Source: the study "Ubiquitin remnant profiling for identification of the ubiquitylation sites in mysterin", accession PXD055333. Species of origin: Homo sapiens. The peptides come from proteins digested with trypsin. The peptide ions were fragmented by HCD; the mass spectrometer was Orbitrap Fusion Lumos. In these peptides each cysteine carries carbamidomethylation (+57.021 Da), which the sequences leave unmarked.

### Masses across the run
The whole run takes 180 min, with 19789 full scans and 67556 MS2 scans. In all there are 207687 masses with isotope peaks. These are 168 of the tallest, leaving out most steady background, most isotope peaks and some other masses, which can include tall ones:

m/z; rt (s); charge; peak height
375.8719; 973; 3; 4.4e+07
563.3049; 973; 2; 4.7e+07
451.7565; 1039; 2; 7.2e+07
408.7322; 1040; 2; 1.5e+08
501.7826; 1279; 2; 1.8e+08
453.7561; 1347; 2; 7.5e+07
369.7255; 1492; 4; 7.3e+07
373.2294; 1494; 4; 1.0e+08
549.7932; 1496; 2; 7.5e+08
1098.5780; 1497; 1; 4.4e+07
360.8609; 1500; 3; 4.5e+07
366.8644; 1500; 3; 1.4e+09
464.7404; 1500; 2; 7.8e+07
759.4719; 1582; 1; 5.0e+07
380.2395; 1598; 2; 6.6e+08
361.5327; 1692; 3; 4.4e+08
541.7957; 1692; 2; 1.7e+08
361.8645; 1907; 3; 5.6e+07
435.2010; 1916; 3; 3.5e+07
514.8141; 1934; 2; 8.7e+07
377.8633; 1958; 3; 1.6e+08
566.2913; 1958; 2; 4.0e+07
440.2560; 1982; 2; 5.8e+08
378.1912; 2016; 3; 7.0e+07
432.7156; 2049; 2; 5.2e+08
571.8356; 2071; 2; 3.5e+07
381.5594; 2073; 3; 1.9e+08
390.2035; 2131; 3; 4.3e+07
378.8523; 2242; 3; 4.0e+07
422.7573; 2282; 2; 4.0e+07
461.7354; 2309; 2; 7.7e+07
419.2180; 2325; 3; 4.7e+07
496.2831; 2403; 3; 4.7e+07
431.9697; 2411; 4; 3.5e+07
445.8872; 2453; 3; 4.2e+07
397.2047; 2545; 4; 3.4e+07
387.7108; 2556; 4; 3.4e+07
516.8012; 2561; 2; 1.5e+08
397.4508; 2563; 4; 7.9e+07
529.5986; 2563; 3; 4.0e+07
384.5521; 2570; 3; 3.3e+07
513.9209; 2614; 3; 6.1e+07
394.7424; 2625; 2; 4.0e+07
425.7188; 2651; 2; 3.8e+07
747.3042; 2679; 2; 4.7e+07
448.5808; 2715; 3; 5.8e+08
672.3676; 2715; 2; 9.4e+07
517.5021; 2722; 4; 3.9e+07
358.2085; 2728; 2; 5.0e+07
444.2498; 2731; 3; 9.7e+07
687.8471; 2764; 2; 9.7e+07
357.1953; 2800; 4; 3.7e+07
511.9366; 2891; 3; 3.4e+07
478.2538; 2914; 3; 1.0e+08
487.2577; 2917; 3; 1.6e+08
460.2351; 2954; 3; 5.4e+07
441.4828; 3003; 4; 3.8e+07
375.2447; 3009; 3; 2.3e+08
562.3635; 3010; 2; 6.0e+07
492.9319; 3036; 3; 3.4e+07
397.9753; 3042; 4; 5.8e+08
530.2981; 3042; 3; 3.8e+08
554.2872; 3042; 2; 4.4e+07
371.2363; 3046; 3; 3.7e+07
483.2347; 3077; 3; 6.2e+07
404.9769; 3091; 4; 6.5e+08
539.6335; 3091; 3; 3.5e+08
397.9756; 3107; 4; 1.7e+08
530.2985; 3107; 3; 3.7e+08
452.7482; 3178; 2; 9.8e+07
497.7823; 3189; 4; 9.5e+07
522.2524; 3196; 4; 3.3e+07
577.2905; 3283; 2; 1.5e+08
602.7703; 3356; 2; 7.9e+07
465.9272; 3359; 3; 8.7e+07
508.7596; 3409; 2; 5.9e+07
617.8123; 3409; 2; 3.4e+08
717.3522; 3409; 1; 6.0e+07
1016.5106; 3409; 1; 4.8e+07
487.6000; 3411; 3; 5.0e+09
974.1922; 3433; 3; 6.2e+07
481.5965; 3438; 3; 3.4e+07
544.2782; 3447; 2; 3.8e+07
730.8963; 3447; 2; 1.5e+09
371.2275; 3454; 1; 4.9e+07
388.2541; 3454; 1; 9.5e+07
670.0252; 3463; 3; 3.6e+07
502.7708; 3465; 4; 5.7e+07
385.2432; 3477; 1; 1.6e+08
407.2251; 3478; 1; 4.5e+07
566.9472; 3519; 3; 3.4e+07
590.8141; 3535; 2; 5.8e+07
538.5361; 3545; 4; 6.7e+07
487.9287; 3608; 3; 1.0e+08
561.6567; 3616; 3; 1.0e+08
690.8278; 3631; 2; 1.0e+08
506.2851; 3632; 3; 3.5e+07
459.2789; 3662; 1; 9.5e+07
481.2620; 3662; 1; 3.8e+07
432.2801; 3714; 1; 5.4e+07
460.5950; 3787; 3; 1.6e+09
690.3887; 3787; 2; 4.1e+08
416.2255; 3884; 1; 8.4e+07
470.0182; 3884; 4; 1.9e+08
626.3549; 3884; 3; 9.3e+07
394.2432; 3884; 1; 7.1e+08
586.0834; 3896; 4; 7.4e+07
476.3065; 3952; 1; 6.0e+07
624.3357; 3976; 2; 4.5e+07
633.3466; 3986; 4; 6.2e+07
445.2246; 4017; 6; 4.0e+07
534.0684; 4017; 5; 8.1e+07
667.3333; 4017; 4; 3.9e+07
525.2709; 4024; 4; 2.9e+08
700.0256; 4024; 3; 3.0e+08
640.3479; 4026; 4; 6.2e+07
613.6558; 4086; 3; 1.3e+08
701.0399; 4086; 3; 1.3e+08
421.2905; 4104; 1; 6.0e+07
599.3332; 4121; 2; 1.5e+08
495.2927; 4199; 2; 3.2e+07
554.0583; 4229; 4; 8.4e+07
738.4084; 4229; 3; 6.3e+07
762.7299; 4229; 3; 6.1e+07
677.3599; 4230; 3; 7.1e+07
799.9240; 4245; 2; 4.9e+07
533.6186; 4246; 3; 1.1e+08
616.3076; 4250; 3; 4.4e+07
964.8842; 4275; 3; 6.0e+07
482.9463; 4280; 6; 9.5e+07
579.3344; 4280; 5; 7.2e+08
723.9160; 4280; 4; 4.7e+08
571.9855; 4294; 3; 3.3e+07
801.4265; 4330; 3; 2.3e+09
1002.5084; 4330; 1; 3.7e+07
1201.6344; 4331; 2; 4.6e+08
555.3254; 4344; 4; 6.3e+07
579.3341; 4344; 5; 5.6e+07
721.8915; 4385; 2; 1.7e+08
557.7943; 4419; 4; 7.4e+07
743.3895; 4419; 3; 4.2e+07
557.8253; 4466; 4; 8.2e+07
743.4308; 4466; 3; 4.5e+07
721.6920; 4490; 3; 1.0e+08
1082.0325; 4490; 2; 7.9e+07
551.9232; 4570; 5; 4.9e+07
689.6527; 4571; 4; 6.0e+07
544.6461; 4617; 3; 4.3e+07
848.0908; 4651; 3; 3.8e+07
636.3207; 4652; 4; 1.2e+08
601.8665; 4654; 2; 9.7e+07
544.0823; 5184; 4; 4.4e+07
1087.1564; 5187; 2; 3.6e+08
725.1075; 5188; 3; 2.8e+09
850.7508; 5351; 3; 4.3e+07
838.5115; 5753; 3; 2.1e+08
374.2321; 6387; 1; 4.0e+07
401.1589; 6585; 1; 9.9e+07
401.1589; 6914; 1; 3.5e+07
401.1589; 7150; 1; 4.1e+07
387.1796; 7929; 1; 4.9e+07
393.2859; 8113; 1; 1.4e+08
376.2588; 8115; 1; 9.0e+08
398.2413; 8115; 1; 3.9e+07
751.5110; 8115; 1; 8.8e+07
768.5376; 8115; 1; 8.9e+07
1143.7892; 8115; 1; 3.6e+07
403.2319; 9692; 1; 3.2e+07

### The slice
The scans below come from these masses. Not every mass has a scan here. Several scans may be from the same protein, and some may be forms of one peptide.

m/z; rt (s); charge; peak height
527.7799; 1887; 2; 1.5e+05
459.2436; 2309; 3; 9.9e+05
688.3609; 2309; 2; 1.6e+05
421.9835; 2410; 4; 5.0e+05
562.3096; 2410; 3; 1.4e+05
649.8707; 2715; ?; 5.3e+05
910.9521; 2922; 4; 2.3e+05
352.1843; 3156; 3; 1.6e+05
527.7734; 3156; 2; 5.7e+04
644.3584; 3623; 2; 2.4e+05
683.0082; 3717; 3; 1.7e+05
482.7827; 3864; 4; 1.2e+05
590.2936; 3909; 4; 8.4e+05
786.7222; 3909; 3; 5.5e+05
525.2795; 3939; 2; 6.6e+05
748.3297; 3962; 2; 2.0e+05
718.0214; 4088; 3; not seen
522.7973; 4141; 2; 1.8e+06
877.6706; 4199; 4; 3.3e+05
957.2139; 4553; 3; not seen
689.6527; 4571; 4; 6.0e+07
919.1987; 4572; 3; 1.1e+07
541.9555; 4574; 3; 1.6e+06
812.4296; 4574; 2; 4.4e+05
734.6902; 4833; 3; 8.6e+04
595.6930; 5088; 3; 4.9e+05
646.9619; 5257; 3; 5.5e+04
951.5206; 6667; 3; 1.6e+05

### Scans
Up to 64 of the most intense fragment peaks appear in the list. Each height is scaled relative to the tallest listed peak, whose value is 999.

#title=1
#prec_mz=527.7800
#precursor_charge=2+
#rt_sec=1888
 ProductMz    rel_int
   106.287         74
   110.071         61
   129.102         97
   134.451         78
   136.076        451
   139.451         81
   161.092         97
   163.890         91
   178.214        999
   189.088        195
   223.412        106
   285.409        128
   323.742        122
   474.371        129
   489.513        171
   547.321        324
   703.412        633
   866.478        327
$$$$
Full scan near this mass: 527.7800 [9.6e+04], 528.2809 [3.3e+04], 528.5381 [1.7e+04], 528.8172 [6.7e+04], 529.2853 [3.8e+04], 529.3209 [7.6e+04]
Fragment assignments:
547.321	y4
703.412	y6 +GV
866.478	y7 +Y
189.088	b2 +ST
129.102	y1-H2O
161.092	a2
136.076	Imm-Y
ID: STYGVTK[+114.0429]GK
Conf.: 85%
Runners-up: nothing close

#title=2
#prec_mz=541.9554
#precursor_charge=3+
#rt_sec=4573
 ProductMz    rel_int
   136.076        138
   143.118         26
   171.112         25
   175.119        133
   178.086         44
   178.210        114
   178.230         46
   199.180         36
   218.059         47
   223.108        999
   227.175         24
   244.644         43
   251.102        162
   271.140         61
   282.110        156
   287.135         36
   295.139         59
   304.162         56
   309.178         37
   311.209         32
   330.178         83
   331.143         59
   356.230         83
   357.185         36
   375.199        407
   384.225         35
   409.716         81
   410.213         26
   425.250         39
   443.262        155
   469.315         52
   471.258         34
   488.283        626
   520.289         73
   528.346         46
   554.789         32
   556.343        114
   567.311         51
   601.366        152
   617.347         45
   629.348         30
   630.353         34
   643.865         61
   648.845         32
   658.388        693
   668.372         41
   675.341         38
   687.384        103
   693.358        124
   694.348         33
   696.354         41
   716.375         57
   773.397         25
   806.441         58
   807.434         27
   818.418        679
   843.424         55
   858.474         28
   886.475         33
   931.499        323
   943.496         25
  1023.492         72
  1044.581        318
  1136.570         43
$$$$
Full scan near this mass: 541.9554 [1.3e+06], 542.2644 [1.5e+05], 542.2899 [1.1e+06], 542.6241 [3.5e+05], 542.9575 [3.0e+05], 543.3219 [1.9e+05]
Fragment assignments:
175.119	y1 +R
304.162	y2 +E
375.199	y3 +A
488.283	y4 +L
244.644	y4++
601.366	y5 +L
658.388	y6 +G
818.418	y7 +C
409.716	y7++
931.499	y8 +L
1044.581	y9 +L
643.865	y10++ +K[+114.0429]
687.384	y11++ +S
251.102	b2 +SY
693.358	b5 +SK[+114.0429]L
806.441	b6 +L
1023.492	b8 +CG
1136.570	b9 +L
287.135	y2-NH3
357.185	y3-H2O
471.258	y4-NH3
675.341	b5-H2O
716.375	b12-H2O++
223.108	a2
143.118	internal GL-CO
171.112	internal GL
199.180	internal LL-CO
218.059	internal CG
227.175	internal LL
330.178	internal SK[+114.0429]
331.143	internal LCG
356.230	internal K[+114.0429]L
425.250	internal SK[+114.0429]L-H2O
443.262	internal SK[+114.0429]L
469.315	internal K[+114.0429]LL
556.343	internal SK[+114.0429]LL
136.076	Imm-Y
ID: SYSK[+114.0429]LLCGLLAER
Conf.: 99%
Runners-up: nothing close

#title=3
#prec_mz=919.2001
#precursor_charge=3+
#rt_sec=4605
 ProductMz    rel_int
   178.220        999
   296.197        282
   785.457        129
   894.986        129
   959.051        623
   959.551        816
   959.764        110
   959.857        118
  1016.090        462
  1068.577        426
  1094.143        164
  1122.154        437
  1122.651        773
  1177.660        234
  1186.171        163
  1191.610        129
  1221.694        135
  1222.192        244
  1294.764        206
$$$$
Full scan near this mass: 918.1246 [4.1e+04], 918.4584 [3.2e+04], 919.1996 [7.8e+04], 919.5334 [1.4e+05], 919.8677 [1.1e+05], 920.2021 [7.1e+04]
Fragment assignments:
1068.577	y8
1294.764	y10 +LL
959.051	y16++
1122.154	y20++
1186.171	y21++ +Q
1221.694	y22++ +A
1177.660	y21-NH3++
296.197	b3-H2O
959.551	y16++ isotope
1122.651	y20++ isotope
1222.192	y22++ isotope
ID: VTIAQGGVLPNIQAVLLPKK[+114.0429]TESHK
Conf.: 45%
Runners-up: VTIAQGGVLPNIQAVLLPK[+114.0429]KTESHK [40%]
Too few site-determining ions to place the modification firmly.

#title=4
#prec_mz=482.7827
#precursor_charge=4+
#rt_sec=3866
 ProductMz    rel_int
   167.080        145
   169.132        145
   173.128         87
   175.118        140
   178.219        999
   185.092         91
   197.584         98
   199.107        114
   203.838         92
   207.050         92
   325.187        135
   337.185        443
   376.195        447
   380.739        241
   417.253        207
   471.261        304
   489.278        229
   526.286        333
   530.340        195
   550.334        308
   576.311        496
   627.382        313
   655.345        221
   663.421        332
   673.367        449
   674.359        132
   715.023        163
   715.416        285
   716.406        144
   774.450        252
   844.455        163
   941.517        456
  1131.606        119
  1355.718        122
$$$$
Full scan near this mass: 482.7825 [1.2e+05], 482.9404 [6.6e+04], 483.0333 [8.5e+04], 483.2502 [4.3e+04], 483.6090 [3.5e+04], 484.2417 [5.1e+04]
Fragment assignments:
175.118	y1 +R
417.253	y2 +K[+114.0429]
530.340	y3 +L
715.416	y5 +NA
844.455	y6 +E
941.517	y7 +P
471.261	y7++
550.334	b5
663.421	b6 +L
380.739	b7++ +P
526.286	y8-H2O++
576.311	y9-NH3++
173.128	a2
325.187	internal PVQ
ID: ISHLVLPVQPENALK[+114.0429]R
Conf.: 99%
Runners-up: nothing close

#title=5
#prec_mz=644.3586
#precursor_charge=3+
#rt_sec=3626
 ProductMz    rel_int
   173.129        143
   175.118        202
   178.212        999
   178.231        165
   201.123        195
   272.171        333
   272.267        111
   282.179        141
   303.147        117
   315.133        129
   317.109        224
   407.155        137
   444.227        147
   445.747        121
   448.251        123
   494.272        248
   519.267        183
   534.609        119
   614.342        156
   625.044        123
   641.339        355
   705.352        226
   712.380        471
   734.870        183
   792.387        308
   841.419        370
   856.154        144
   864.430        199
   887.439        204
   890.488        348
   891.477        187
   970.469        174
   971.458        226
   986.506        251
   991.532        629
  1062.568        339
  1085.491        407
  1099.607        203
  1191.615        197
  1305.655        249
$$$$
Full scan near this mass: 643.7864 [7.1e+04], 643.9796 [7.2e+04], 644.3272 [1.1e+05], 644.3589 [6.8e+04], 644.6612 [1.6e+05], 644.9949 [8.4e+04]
Fragment assignments: none
ID: unidentified

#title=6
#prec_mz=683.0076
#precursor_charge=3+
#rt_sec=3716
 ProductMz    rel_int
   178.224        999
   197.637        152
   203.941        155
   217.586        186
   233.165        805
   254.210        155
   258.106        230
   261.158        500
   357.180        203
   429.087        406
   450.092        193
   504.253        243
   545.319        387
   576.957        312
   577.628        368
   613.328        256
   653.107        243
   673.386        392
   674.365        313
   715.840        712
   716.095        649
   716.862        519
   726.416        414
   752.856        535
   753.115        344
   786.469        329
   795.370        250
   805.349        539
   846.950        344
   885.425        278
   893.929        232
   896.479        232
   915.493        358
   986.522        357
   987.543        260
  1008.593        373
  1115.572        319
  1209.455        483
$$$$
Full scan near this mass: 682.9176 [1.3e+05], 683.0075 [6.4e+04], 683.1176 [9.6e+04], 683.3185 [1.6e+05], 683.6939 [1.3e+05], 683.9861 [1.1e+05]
Fragment assignments:
545.319	y3 +K[+114.0429]QR
673.386	y4 +Q
786.469	y5 +I
915.493	y6 +E
986.522	y7 +A
1115.572	y8 +E
893.929	y14++
261.158	b2 +FL
885.425	y14-NH3++
233.165	a2
613.328	internal EIQK[+114.0429]
ID: FLEEGNLEEAEIQK[+114.0429]QR
Conf.: 90%
Runners-up: nothing close

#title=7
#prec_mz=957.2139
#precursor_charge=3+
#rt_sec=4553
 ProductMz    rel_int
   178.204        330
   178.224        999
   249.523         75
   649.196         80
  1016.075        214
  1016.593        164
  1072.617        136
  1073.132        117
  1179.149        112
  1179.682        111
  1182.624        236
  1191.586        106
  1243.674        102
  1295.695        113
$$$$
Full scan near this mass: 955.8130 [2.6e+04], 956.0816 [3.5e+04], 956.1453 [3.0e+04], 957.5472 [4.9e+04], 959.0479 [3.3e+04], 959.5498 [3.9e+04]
Fragment assignments:
1182.624	y8
1295.695	y9 +L
1016.075	y16++
1072.617	y17++ +L
ID: VTIAQGGVLPNIQAVLLPK[+114.0429]K[+114.0429]TESHK
Conf.: 30%
Runners-up: nothing close

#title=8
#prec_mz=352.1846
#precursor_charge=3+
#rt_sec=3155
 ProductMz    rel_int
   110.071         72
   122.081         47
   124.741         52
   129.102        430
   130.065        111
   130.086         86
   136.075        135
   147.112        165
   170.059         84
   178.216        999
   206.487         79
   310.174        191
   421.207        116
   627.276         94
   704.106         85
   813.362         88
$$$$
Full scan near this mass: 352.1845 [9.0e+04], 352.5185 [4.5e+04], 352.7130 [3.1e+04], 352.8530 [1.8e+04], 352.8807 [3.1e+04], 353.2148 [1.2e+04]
Fragment assignments:
147.112	y1 +K
310.174	y2 +Y
627.276	y5 +GME
813.362	y6 +W
129.102	y1-H2O
130.086	y1-NH3
421.207	y3-H2O
136.075	Imm-Y
ID: LKWGMEYK
Conf.: 95%
Runners-up: nothing close

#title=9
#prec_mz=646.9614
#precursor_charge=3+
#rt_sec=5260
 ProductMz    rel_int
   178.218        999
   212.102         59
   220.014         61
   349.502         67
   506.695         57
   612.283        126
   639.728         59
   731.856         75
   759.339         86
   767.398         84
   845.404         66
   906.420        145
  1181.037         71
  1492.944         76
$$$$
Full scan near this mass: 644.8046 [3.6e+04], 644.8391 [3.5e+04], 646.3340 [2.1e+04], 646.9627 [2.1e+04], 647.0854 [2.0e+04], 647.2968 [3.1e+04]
Fragment assignments:
612.283	y5
759.339	y6 +F
906.420	y7 +F
ID: LHSCLYCVFFGCFTK
Conf.: 60%
Runners-up: nothing close

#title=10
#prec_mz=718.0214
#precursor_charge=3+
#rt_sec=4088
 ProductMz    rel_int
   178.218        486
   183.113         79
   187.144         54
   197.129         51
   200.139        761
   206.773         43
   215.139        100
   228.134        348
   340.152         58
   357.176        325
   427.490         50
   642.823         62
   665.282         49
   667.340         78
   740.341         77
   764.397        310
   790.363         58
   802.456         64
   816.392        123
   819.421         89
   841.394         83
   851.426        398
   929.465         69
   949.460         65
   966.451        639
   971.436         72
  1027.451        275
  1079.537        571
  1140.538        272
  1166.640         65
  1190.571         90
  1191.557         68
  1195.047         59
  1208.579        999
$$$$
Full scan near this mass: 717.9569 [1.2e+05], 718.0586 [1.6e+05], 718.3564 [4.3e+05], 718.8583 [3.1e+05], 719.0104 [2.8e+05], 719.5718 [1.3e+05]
Fragment assignments:
740.341	y5
841.394	y6 +T
1027.451	y8 +GE
1140.538	y9 +L
816.392	b7
ID: AGSK[+114.0429]PFNPVLGETYECIR
Conf.: 90%
Runners-up: nothing close

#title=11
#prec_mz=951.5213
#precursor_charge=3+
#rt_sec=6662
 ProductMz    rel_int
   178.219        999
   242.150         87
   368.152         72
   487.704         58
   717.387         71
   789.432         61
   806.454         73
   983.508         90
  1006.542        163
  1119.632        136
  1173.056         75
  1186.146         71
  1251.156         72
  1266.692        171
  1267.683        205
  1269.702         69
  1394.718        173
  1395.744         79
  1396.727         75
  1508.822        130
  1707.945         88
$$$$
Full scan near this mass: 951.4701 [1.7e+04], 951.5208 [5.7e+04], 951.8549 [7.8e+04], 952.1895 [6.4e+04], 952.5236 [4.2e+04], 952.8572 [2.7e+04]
Fragment assignments:
806.454	y5
1006.542	y7 +EA
1119.632	y8 +L
1266.692	y9 +F
1394.718	y10 +Q
789.432	y5-NH3
ID: ILQQAGFIQFAQLQFLEAK[+114.0429]ELFR
Conf.: 60%
Runners-up: nothing close

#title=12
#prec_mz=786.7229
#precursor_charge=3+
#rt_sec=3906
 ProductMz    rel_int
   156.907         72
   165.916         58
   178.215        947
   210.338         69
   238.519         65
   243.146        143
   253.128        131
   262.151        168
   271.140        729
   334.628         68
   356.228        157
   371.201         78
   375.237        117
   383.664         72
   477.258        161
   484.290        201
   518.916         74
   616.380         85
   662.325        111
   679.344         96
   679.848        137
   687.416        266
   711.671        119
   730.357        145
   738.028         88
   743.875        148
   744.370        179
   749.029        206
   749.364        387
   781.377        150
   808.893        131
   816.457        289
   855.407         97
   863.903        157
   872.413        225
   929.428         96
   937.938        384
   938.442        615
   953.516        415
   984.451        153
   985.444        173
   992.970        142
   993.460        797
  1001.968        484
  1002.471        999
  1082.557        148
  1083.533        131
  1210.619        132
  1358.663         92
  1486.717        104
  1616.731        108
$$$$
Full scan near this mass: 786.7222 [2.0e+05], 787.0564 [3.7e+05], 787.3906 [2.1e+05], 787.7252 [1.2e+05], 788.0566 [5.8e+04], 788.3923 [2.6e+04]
Fragment assignments:
262.151	y2 +SR
375.237	y3 +L
616.380	y5 +QL
687.416	y6 +A
816.457	y7 +E
953.516	y8 +H
477.258	y8++
1082.557	y9 +E
1210.619	y10 +Q
679.344	y11++ +F
1486.717	y12 +E
743.875	y12++
937.938	y15++ +MQE
1001.968	y16++ +Q
749.029	y17+++ +K[+114.0429]
356.228	b2 +LK[+114.0429]
484.290	b3 +Q
872.413	b6 +MQE
863.903	y14-NH3++
929.428	y15-NH3++
992.970	y16-H2O++
993.460	y16-NH3++
855.407	b6-NH3
984.451	b7-NH3
1083.533	b17-H2O++
371.201	internal K[+114.0429]Q
679.848	y11++ isotope
744.370	y12++ isotope
749.364	y17+++ isotope
938.442	y15++ isotope
1002.471	y16++ isotope
ID: LK[+114.0429]QMQEEFQEHEAQLLSR
Conf.: 99%
Runners-up: nothing close

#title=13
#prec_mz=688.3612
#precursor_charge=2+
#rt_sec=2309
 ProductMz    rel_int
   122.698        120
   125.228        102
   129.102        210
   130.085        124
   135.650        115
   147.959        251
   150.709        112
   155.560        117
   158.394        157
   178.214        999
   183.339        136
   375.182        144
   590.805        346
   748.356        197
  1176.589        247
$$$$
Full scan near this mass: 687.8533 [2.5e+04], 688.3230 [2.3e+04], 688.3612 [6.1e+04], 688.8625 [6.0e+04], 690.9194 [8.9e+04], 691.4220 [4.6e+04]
Fragment assignments:
748.356	y7
1176.589	y9 +WK[+114.0429]
129.102	y1-H2O
130.085	y1-NH3
ID: KAWK[+114.0429]MQGVGEK
Conf.: 55%
Runners-up: nothing close

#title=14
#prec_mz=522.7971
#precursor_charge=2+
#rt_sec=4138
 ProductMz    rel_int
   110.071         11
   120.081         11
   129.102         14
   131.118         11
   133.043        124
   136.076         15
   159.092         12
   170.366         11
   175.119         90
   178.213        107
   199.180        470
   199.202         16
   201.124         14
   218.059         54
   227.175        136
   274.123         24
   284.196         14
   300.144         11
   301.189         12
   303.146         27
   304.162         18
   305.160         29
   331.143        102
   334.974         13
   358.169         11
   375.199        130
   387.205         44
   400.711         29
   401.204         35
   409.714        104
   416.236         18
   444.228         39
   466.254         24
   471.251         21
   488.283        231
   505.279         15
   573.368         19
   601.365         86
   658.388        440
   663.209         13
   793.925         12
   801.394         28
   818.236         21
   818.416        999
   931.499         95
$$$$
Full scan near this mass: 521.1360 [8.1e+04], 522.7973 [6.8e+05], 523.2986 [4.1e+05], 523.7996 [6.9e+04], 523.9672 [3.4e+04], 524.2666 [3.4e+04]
Against scan 2, the neutral mass is about 579.26 Da lighter. The peaks in common include scan 2's y2, y3, y4, y5, y6, y7, y7++ and y8. Shifted by that mass: that scan's b6 to 227.175 (b2 here), b8 to 444.228 (b4 here).
Fragment assignments:
175.119	y1 +R
304.162	y2 +E
375.199	y3 +A
488.283	y4 +L
601.365	y5 +L
301.189	y5++
658.388	y6 +G
818.416	y7 +C
409.714	y7++
931.499	y8 +L
466.254	y8++
227.175	b2 +LL
387.205	b3 +C
444.228	b4 +G
358.169	y3-NH3
471.251	y4-NH3
801.394	y7-NH3
400.711	y7-H2O++
401.204	y7-NH3++
199.180	a2
218.059	internal CG
274.123	internal LC
284.196	internal GLL
331.143	internal LCG
133.043	Imm-C(cam)
ID: LLCGLLAER
Conf.: 99%
Runners-up: nothing close

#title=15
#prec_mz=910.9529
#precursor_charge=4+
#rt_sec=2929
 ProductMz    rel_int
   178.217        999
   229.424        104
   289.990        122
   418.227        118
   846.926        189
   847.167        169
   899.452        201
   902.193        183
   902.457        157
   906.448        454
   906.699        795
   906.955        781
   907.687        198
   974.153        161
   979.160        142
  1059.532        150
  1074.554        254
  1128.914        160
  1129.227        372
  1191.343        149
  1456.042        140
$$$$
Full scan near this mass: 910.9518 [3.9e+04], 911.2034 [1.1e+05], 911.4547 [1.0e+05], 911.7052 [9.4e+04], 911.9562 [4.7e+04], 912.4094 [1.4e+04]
Fragment assignments: none
ID: unidentified

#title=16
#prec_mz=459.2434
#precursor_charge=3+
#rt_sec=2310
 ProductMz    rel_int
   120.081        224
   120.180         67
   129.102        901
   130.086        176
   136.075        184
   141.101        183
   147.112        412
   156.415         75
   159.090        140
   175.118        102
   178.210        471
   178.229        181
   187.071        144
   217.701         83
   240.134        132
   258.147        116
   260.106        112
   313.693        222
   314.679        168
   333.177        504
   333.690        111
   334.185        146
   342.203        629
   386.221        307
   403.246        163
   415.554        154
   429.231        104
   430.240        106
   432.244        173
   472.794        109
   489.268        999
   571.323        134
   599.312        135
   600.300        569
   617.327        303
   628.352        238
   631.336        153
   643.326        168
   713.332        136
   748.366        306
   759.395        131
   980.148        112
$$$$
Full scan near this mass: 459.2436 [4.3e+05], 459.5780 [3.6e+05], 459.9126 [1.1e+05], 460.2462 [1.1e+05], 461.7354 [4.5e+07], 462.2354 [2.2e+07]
Fragment assignments:
147.112	y1 +K
333.177	y3 +GE
432.244	y4 +V
489.268	y5 +G
617.327	y6 +Q
748.366	y7 +M
386.221	b3 +KAW
628.352	b4 +K[+114.0429]
314.679	b4++
759.395	b5 +M
129.102	y1-H2O
130.086	y1-NH3
258.147	y2-H2O
599.312	y6-H2O
600.300	y6-NH3
187.071	internal GE
260.106	internal MQ
159.090	Imm-W
ID: KAWK[+114.0429]MQGVGEK
Conf.: 95%
Runners-up: nothing close

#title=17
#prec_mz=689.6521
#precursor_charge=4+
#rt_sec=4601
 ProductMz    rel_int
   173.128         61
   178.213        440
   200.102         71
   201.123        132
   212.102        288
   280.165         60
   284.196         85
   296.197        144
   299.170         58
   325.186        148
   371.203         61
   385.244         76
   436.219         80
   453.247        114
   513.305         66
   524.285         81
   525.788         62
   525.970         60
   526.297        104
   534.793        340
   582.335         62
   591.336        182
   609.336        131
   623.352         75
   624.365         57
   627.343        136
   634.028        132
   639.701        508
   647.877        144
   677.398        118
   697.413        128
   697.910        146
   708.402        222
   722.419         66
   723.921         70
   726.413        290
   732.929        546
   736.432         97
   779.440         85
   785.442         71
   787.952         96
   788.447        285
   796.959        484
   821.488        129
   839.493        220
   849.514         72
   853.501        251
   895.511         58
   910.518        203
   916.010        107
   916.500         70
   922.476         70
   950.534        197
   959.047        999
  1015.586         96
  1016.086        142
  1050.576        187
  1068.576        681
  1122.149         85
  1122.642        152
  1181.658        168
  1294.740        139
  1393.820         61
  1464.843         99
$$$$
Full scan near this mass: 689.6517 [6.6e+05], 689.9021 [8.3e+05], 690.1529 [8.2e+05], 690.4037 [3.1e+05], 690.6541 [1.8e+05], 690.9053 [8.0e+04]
Fragment assignments:
371.203	y3 +SHK
1068.576	y8
534.793	y8++
1181.658	y9 +L
591.336	y9++
1294.740	y10 +L
647.877	y10++
1393.820	y11 +V
697.413	y11++
1464.843	y12 +A
732.929	y12++
796.959	y13++ +Q
853.501	y14++ +I
910.518	y15++ +N
959.047	y16++ +P
639.701	y16+++
1015.586	y17++ +L
677.398	y17+++
1122.149	y20++ +GGV
201.123	b2 +VT
385.244	b4 +IA
513.305	b5 +Q
627.343	b7 +GG
726.413	b8 +V
839.493	b9 +L
1050.576	b11 +PN
525.788	y8-H2O++
582.335	y9-H2O++
723.921	y12-H2O++
787.952	y13-H2O++
788.447	y13-NH3++
950.534	y16-NH3++
296.197	b3-H2O
609.336	b7-H2O
708.402	b8-H2O
821.488	b9-H2O
173.128	a2
200.102	internal AQ
212.102	internal PN
284.196	internal AVL
299.170	internal QAV
325.186	internal LPN
453.247	internal PNIQ
524.285	internal PNIQA
623.352	internal PNIQAV
697.910	y11++ isotope
1016.086	y17++ isotope
1122.642	y20++ isotope
ID: VTIAQGGVLPNIQAVLLPK[+114.0429]KTESHK
Conf.: 50%
Runners-up: VTIAQGGVLPNIQAVLLPKK[+114.0429]TESHK [45%]
Too few site-determining ions to place the modification firmly.

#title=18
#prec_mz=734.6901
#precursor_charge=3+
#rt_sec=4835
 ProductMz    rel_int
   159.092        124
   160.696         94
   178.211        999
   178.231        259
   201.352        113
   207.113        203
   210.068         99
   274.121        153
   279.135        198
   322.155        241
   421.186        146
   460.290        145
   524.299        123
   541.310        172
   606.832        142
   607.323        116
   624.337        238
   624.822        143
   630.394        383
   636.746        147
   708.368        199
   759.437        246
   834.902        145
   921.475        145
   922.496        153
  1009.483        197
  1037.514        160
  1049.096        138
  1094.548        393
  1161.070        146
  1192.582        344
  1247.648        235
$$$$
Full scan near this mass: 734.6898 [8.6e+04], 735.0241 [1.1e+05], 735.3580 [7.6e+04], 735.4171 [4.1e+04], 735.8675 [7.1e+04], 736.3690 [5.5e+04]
Fragment assignments:
460.290	y3 +K[+114.0429]AK
630.394	y5 +GI
759.437	y6 +E
922.496	y7 +Y
1037.514	y8 +D
1094.548	y9 +G
834.902	y14++
421.186	b3 +WYA
322.155	a2
159.092	Imm-W
ID: WYAICLSDVGDYEGIK[+114.0429]AK
Conf.: 60%
Runners-up: WYAICLSDVGDYEGIKAK[+114.0429] [25%]
Too few site-determining ions to place the modification firmly.

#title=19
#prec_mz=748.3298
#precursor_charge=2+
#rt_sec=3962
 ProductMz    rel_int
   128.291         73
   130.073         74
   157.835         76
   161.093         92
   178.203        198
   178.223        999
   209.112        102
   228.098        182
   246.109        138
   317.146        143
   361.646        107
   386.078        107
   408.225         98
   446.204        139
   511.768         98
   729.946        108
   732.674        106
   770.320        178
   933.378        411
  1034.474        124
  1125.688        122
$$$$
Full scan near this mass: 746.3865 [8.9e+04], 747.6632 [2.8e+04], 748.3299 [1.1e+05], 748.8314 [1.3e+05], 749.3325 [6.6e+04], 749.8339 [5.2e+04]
Fragment assignments:
408.225	y2 +K[+114.0429]F
770.320	y5 +DCS
933.378	y6 +Y
246.109	b3 +TSG
317.146	b4 +A
228.098	b3-H2O
446.204	b5-H2O
161.093	a2
ID: TSGAFVYDCSK[+114.0429]F
Conf.: 90%
Runners-up: nothing close

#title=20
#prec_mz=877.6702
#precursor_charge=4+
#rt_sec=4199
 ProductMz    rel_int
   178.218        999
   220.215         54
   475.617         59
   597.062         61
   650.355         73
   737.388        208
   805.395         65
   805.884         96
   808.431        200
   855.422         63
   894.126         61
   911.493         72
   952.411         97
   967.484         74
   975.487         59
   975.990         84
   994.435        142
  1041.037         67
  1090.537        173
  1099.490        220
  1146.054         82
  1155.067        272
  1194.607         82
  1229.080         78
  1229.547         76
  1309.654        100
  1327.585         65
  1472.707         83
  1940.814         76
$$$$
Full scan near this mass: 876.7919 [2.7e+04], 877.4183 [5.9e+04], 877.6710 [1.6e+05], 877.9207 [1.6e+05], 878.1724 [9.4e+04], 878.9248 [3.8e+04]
Fragment assignments:
650.355	y5
737.388	y6 +S
808.431	y7 +A
1194.607	y10 +GSK[+114.0429]
1309.654	y11 +N[+0.9840]
1472.707	y12 +Y
805.395	y13++ +H
975.487	y16++ +QIV
1090.537	y18++ +TE
1155.067	y19++ +E
952.411	b10
1099.490	b11 +F
1327.585	b13 +VE
1146.054	y19-H2O++
975.990	y16++ isotope
ID: GIDSEGHAANFVETEQIVHYN[+0.9840]GSK[+114.0429]ASFVQTR selected as M+1
Conf.: 90%
Runners-up: nothing close

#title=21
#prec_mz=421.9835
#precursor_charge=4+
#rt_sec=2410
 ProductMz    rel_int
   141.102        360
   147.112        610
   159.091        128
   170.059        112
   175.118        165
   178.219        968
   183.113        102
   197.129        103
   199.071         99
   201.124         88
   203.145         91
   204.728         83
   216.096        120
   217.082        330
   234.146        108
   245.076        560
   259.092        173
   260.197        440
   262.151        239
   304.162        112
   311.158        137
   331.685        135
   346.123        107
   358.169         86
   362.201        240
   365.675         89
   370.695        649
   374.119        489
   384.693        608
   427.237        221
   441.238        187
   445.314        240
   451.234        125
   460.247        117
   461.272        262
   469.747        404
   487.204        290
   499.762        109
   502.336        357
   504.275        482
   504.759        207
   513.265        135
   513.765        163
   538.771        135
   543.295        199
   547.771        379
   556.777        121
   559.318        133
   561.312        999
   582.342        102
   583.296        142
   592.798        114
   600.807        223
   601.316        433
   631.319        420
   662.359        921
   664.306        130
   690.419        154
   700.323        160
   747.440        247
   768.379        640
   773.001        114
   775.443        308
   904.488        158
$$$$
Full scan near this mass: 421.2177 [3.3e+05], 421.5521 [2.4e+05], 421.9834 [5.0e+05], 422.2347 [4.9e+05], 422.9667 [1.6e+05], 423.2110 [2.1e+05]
Fragment assignments:
147.112	y1 +K
260.197	y2 +I
502.336	y3 +K[+114.0429]
747.440	y6 +SSA
631.319	b5
768.379	b6 +H
384.693	b6++
441.238	b7++ +L
469.747	b8++ +G
513.265	b9++ +S
556.777	b10++ +S
547.771	b10-H2O++
583.296	b11-H2O++
513.765	b9++ isotope
ID: FTRPEHLGSSAK[+114.0429]IK
Conf.: 98%
Runners-up: nothing close

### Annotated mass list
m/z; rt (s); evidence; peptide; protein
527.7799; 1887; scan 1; STYGVTK[+114.0429]GK; HNRNPUL2
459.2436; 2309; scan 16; KAWK[+114.0429]MQGVGEK; USP22
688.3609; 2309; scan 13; KAWK[+114.0429]MQGVGEK (uncertain); USP22, if the peptide is right
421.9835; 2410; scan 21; FTRPEHLGSSAK[+114.0429]IK; USP22 (or a close relative)
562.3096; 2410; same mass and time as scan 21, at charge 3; FTRPEHLGSSAK[+114.0429]IK; USP22 (or a close relative)
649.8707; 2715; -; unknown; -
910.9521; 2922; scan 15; unknown; -
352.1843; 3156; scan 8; LKWGMEYK; SNRPF
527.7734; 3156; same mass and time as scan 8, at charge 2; LKWGMEYK; SNRPF
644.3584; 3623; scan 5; unknown; -
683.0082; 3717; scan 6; FLEEGNLEEAEIQK[+114.0429]QR; OSBPL3
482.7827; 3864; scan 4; ISHLVLPVQPENALK[+114.0429]R; TOR1AIP1
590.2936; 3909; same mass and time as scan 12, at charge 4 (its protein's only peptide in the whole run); LK[+114.0429]QMQEEFQEHEAQLLSR; MUL1 (rests on one peptide)
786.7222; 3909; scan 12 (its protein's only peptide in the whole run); LK[+114.0429]QMQEEFQEHEAQLLSR; MUL1 (rests on one peptide)
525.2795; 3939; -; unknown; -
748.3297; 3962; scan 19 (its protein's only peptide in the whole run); TSGAFVYDCSK[+114.0429]F; FOXC1 (rests on one peptide)
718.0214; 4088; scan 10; AGSK[+114.0429]PFNPVLGETYECIR; OSBPL3 (or a close relative)
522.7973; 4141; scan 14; LLCGLLAER; MIF
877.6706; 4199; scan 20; GIDSEGHAANFVETEQIVHYN[+0.9840]GSK[+114.0429]ASFVQTR selected as M+1; SACM1L
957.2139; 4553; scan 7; VTIAQGGVLPNIQAVLLPK[+114.0429]K[+114.0429]TESHK (only a guess); H2AC21 (or a close relative), if the peptide is right
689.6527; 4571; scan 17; VTIAQGGVLPNIQAVLLPK[+114.0429]KTESHK (site uncertain); H2AC21 (or a close relative)
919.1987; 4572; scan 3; VTIAQGGVLPNIQAVLLPKK[+114.0429]TESHK (site uncertain); H2AC21 (or a close relative)
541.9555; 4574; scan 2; SYSK[+114.0429]LLCGLLAER; MIF
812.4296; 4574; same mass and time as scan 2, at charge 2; SYSK[+114.0429]LLCGLLAER; MIF
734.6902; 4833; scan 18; WYAICLSDVGDYEGIK[+114.0429]AK (site uncertain); RMDN1
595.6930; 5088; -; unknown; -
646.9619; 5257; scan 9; LHSCLYCVFFGCFTK (uncertain); USP22, if the peptide is right
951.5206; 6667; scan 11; ILQQAGFIQFAQLQFLEAK[+114.0429]ELFR (uncertain); TGFBRAP1, if the peptide is right

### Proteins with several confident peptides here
- Scans 2 and 14: 2 peptides of Macrophage migration inhibitory factor (MIF, P14174). These scans cover residues 75-87 of its 115 residues.
- Scans 6 and 10: 2 peptides of Oxysterol-binding protein-related protein 3 (OSBPL3, Q9H4L5). These scans cover residues 600-617 and 816-831 of its 887 residues. 1 of the peptides could also come from a close relative.
- Scans 16 and 21: 2 peptides of Ubiquitin carboxyl-terminal hydrolase 22 (USP22, Q9UPT9). These scans cover residues 134-144 and 369-382 of its 525 residues. 1 of the peptides could also come from a close relative. Scans 9 and 13 may belong here too.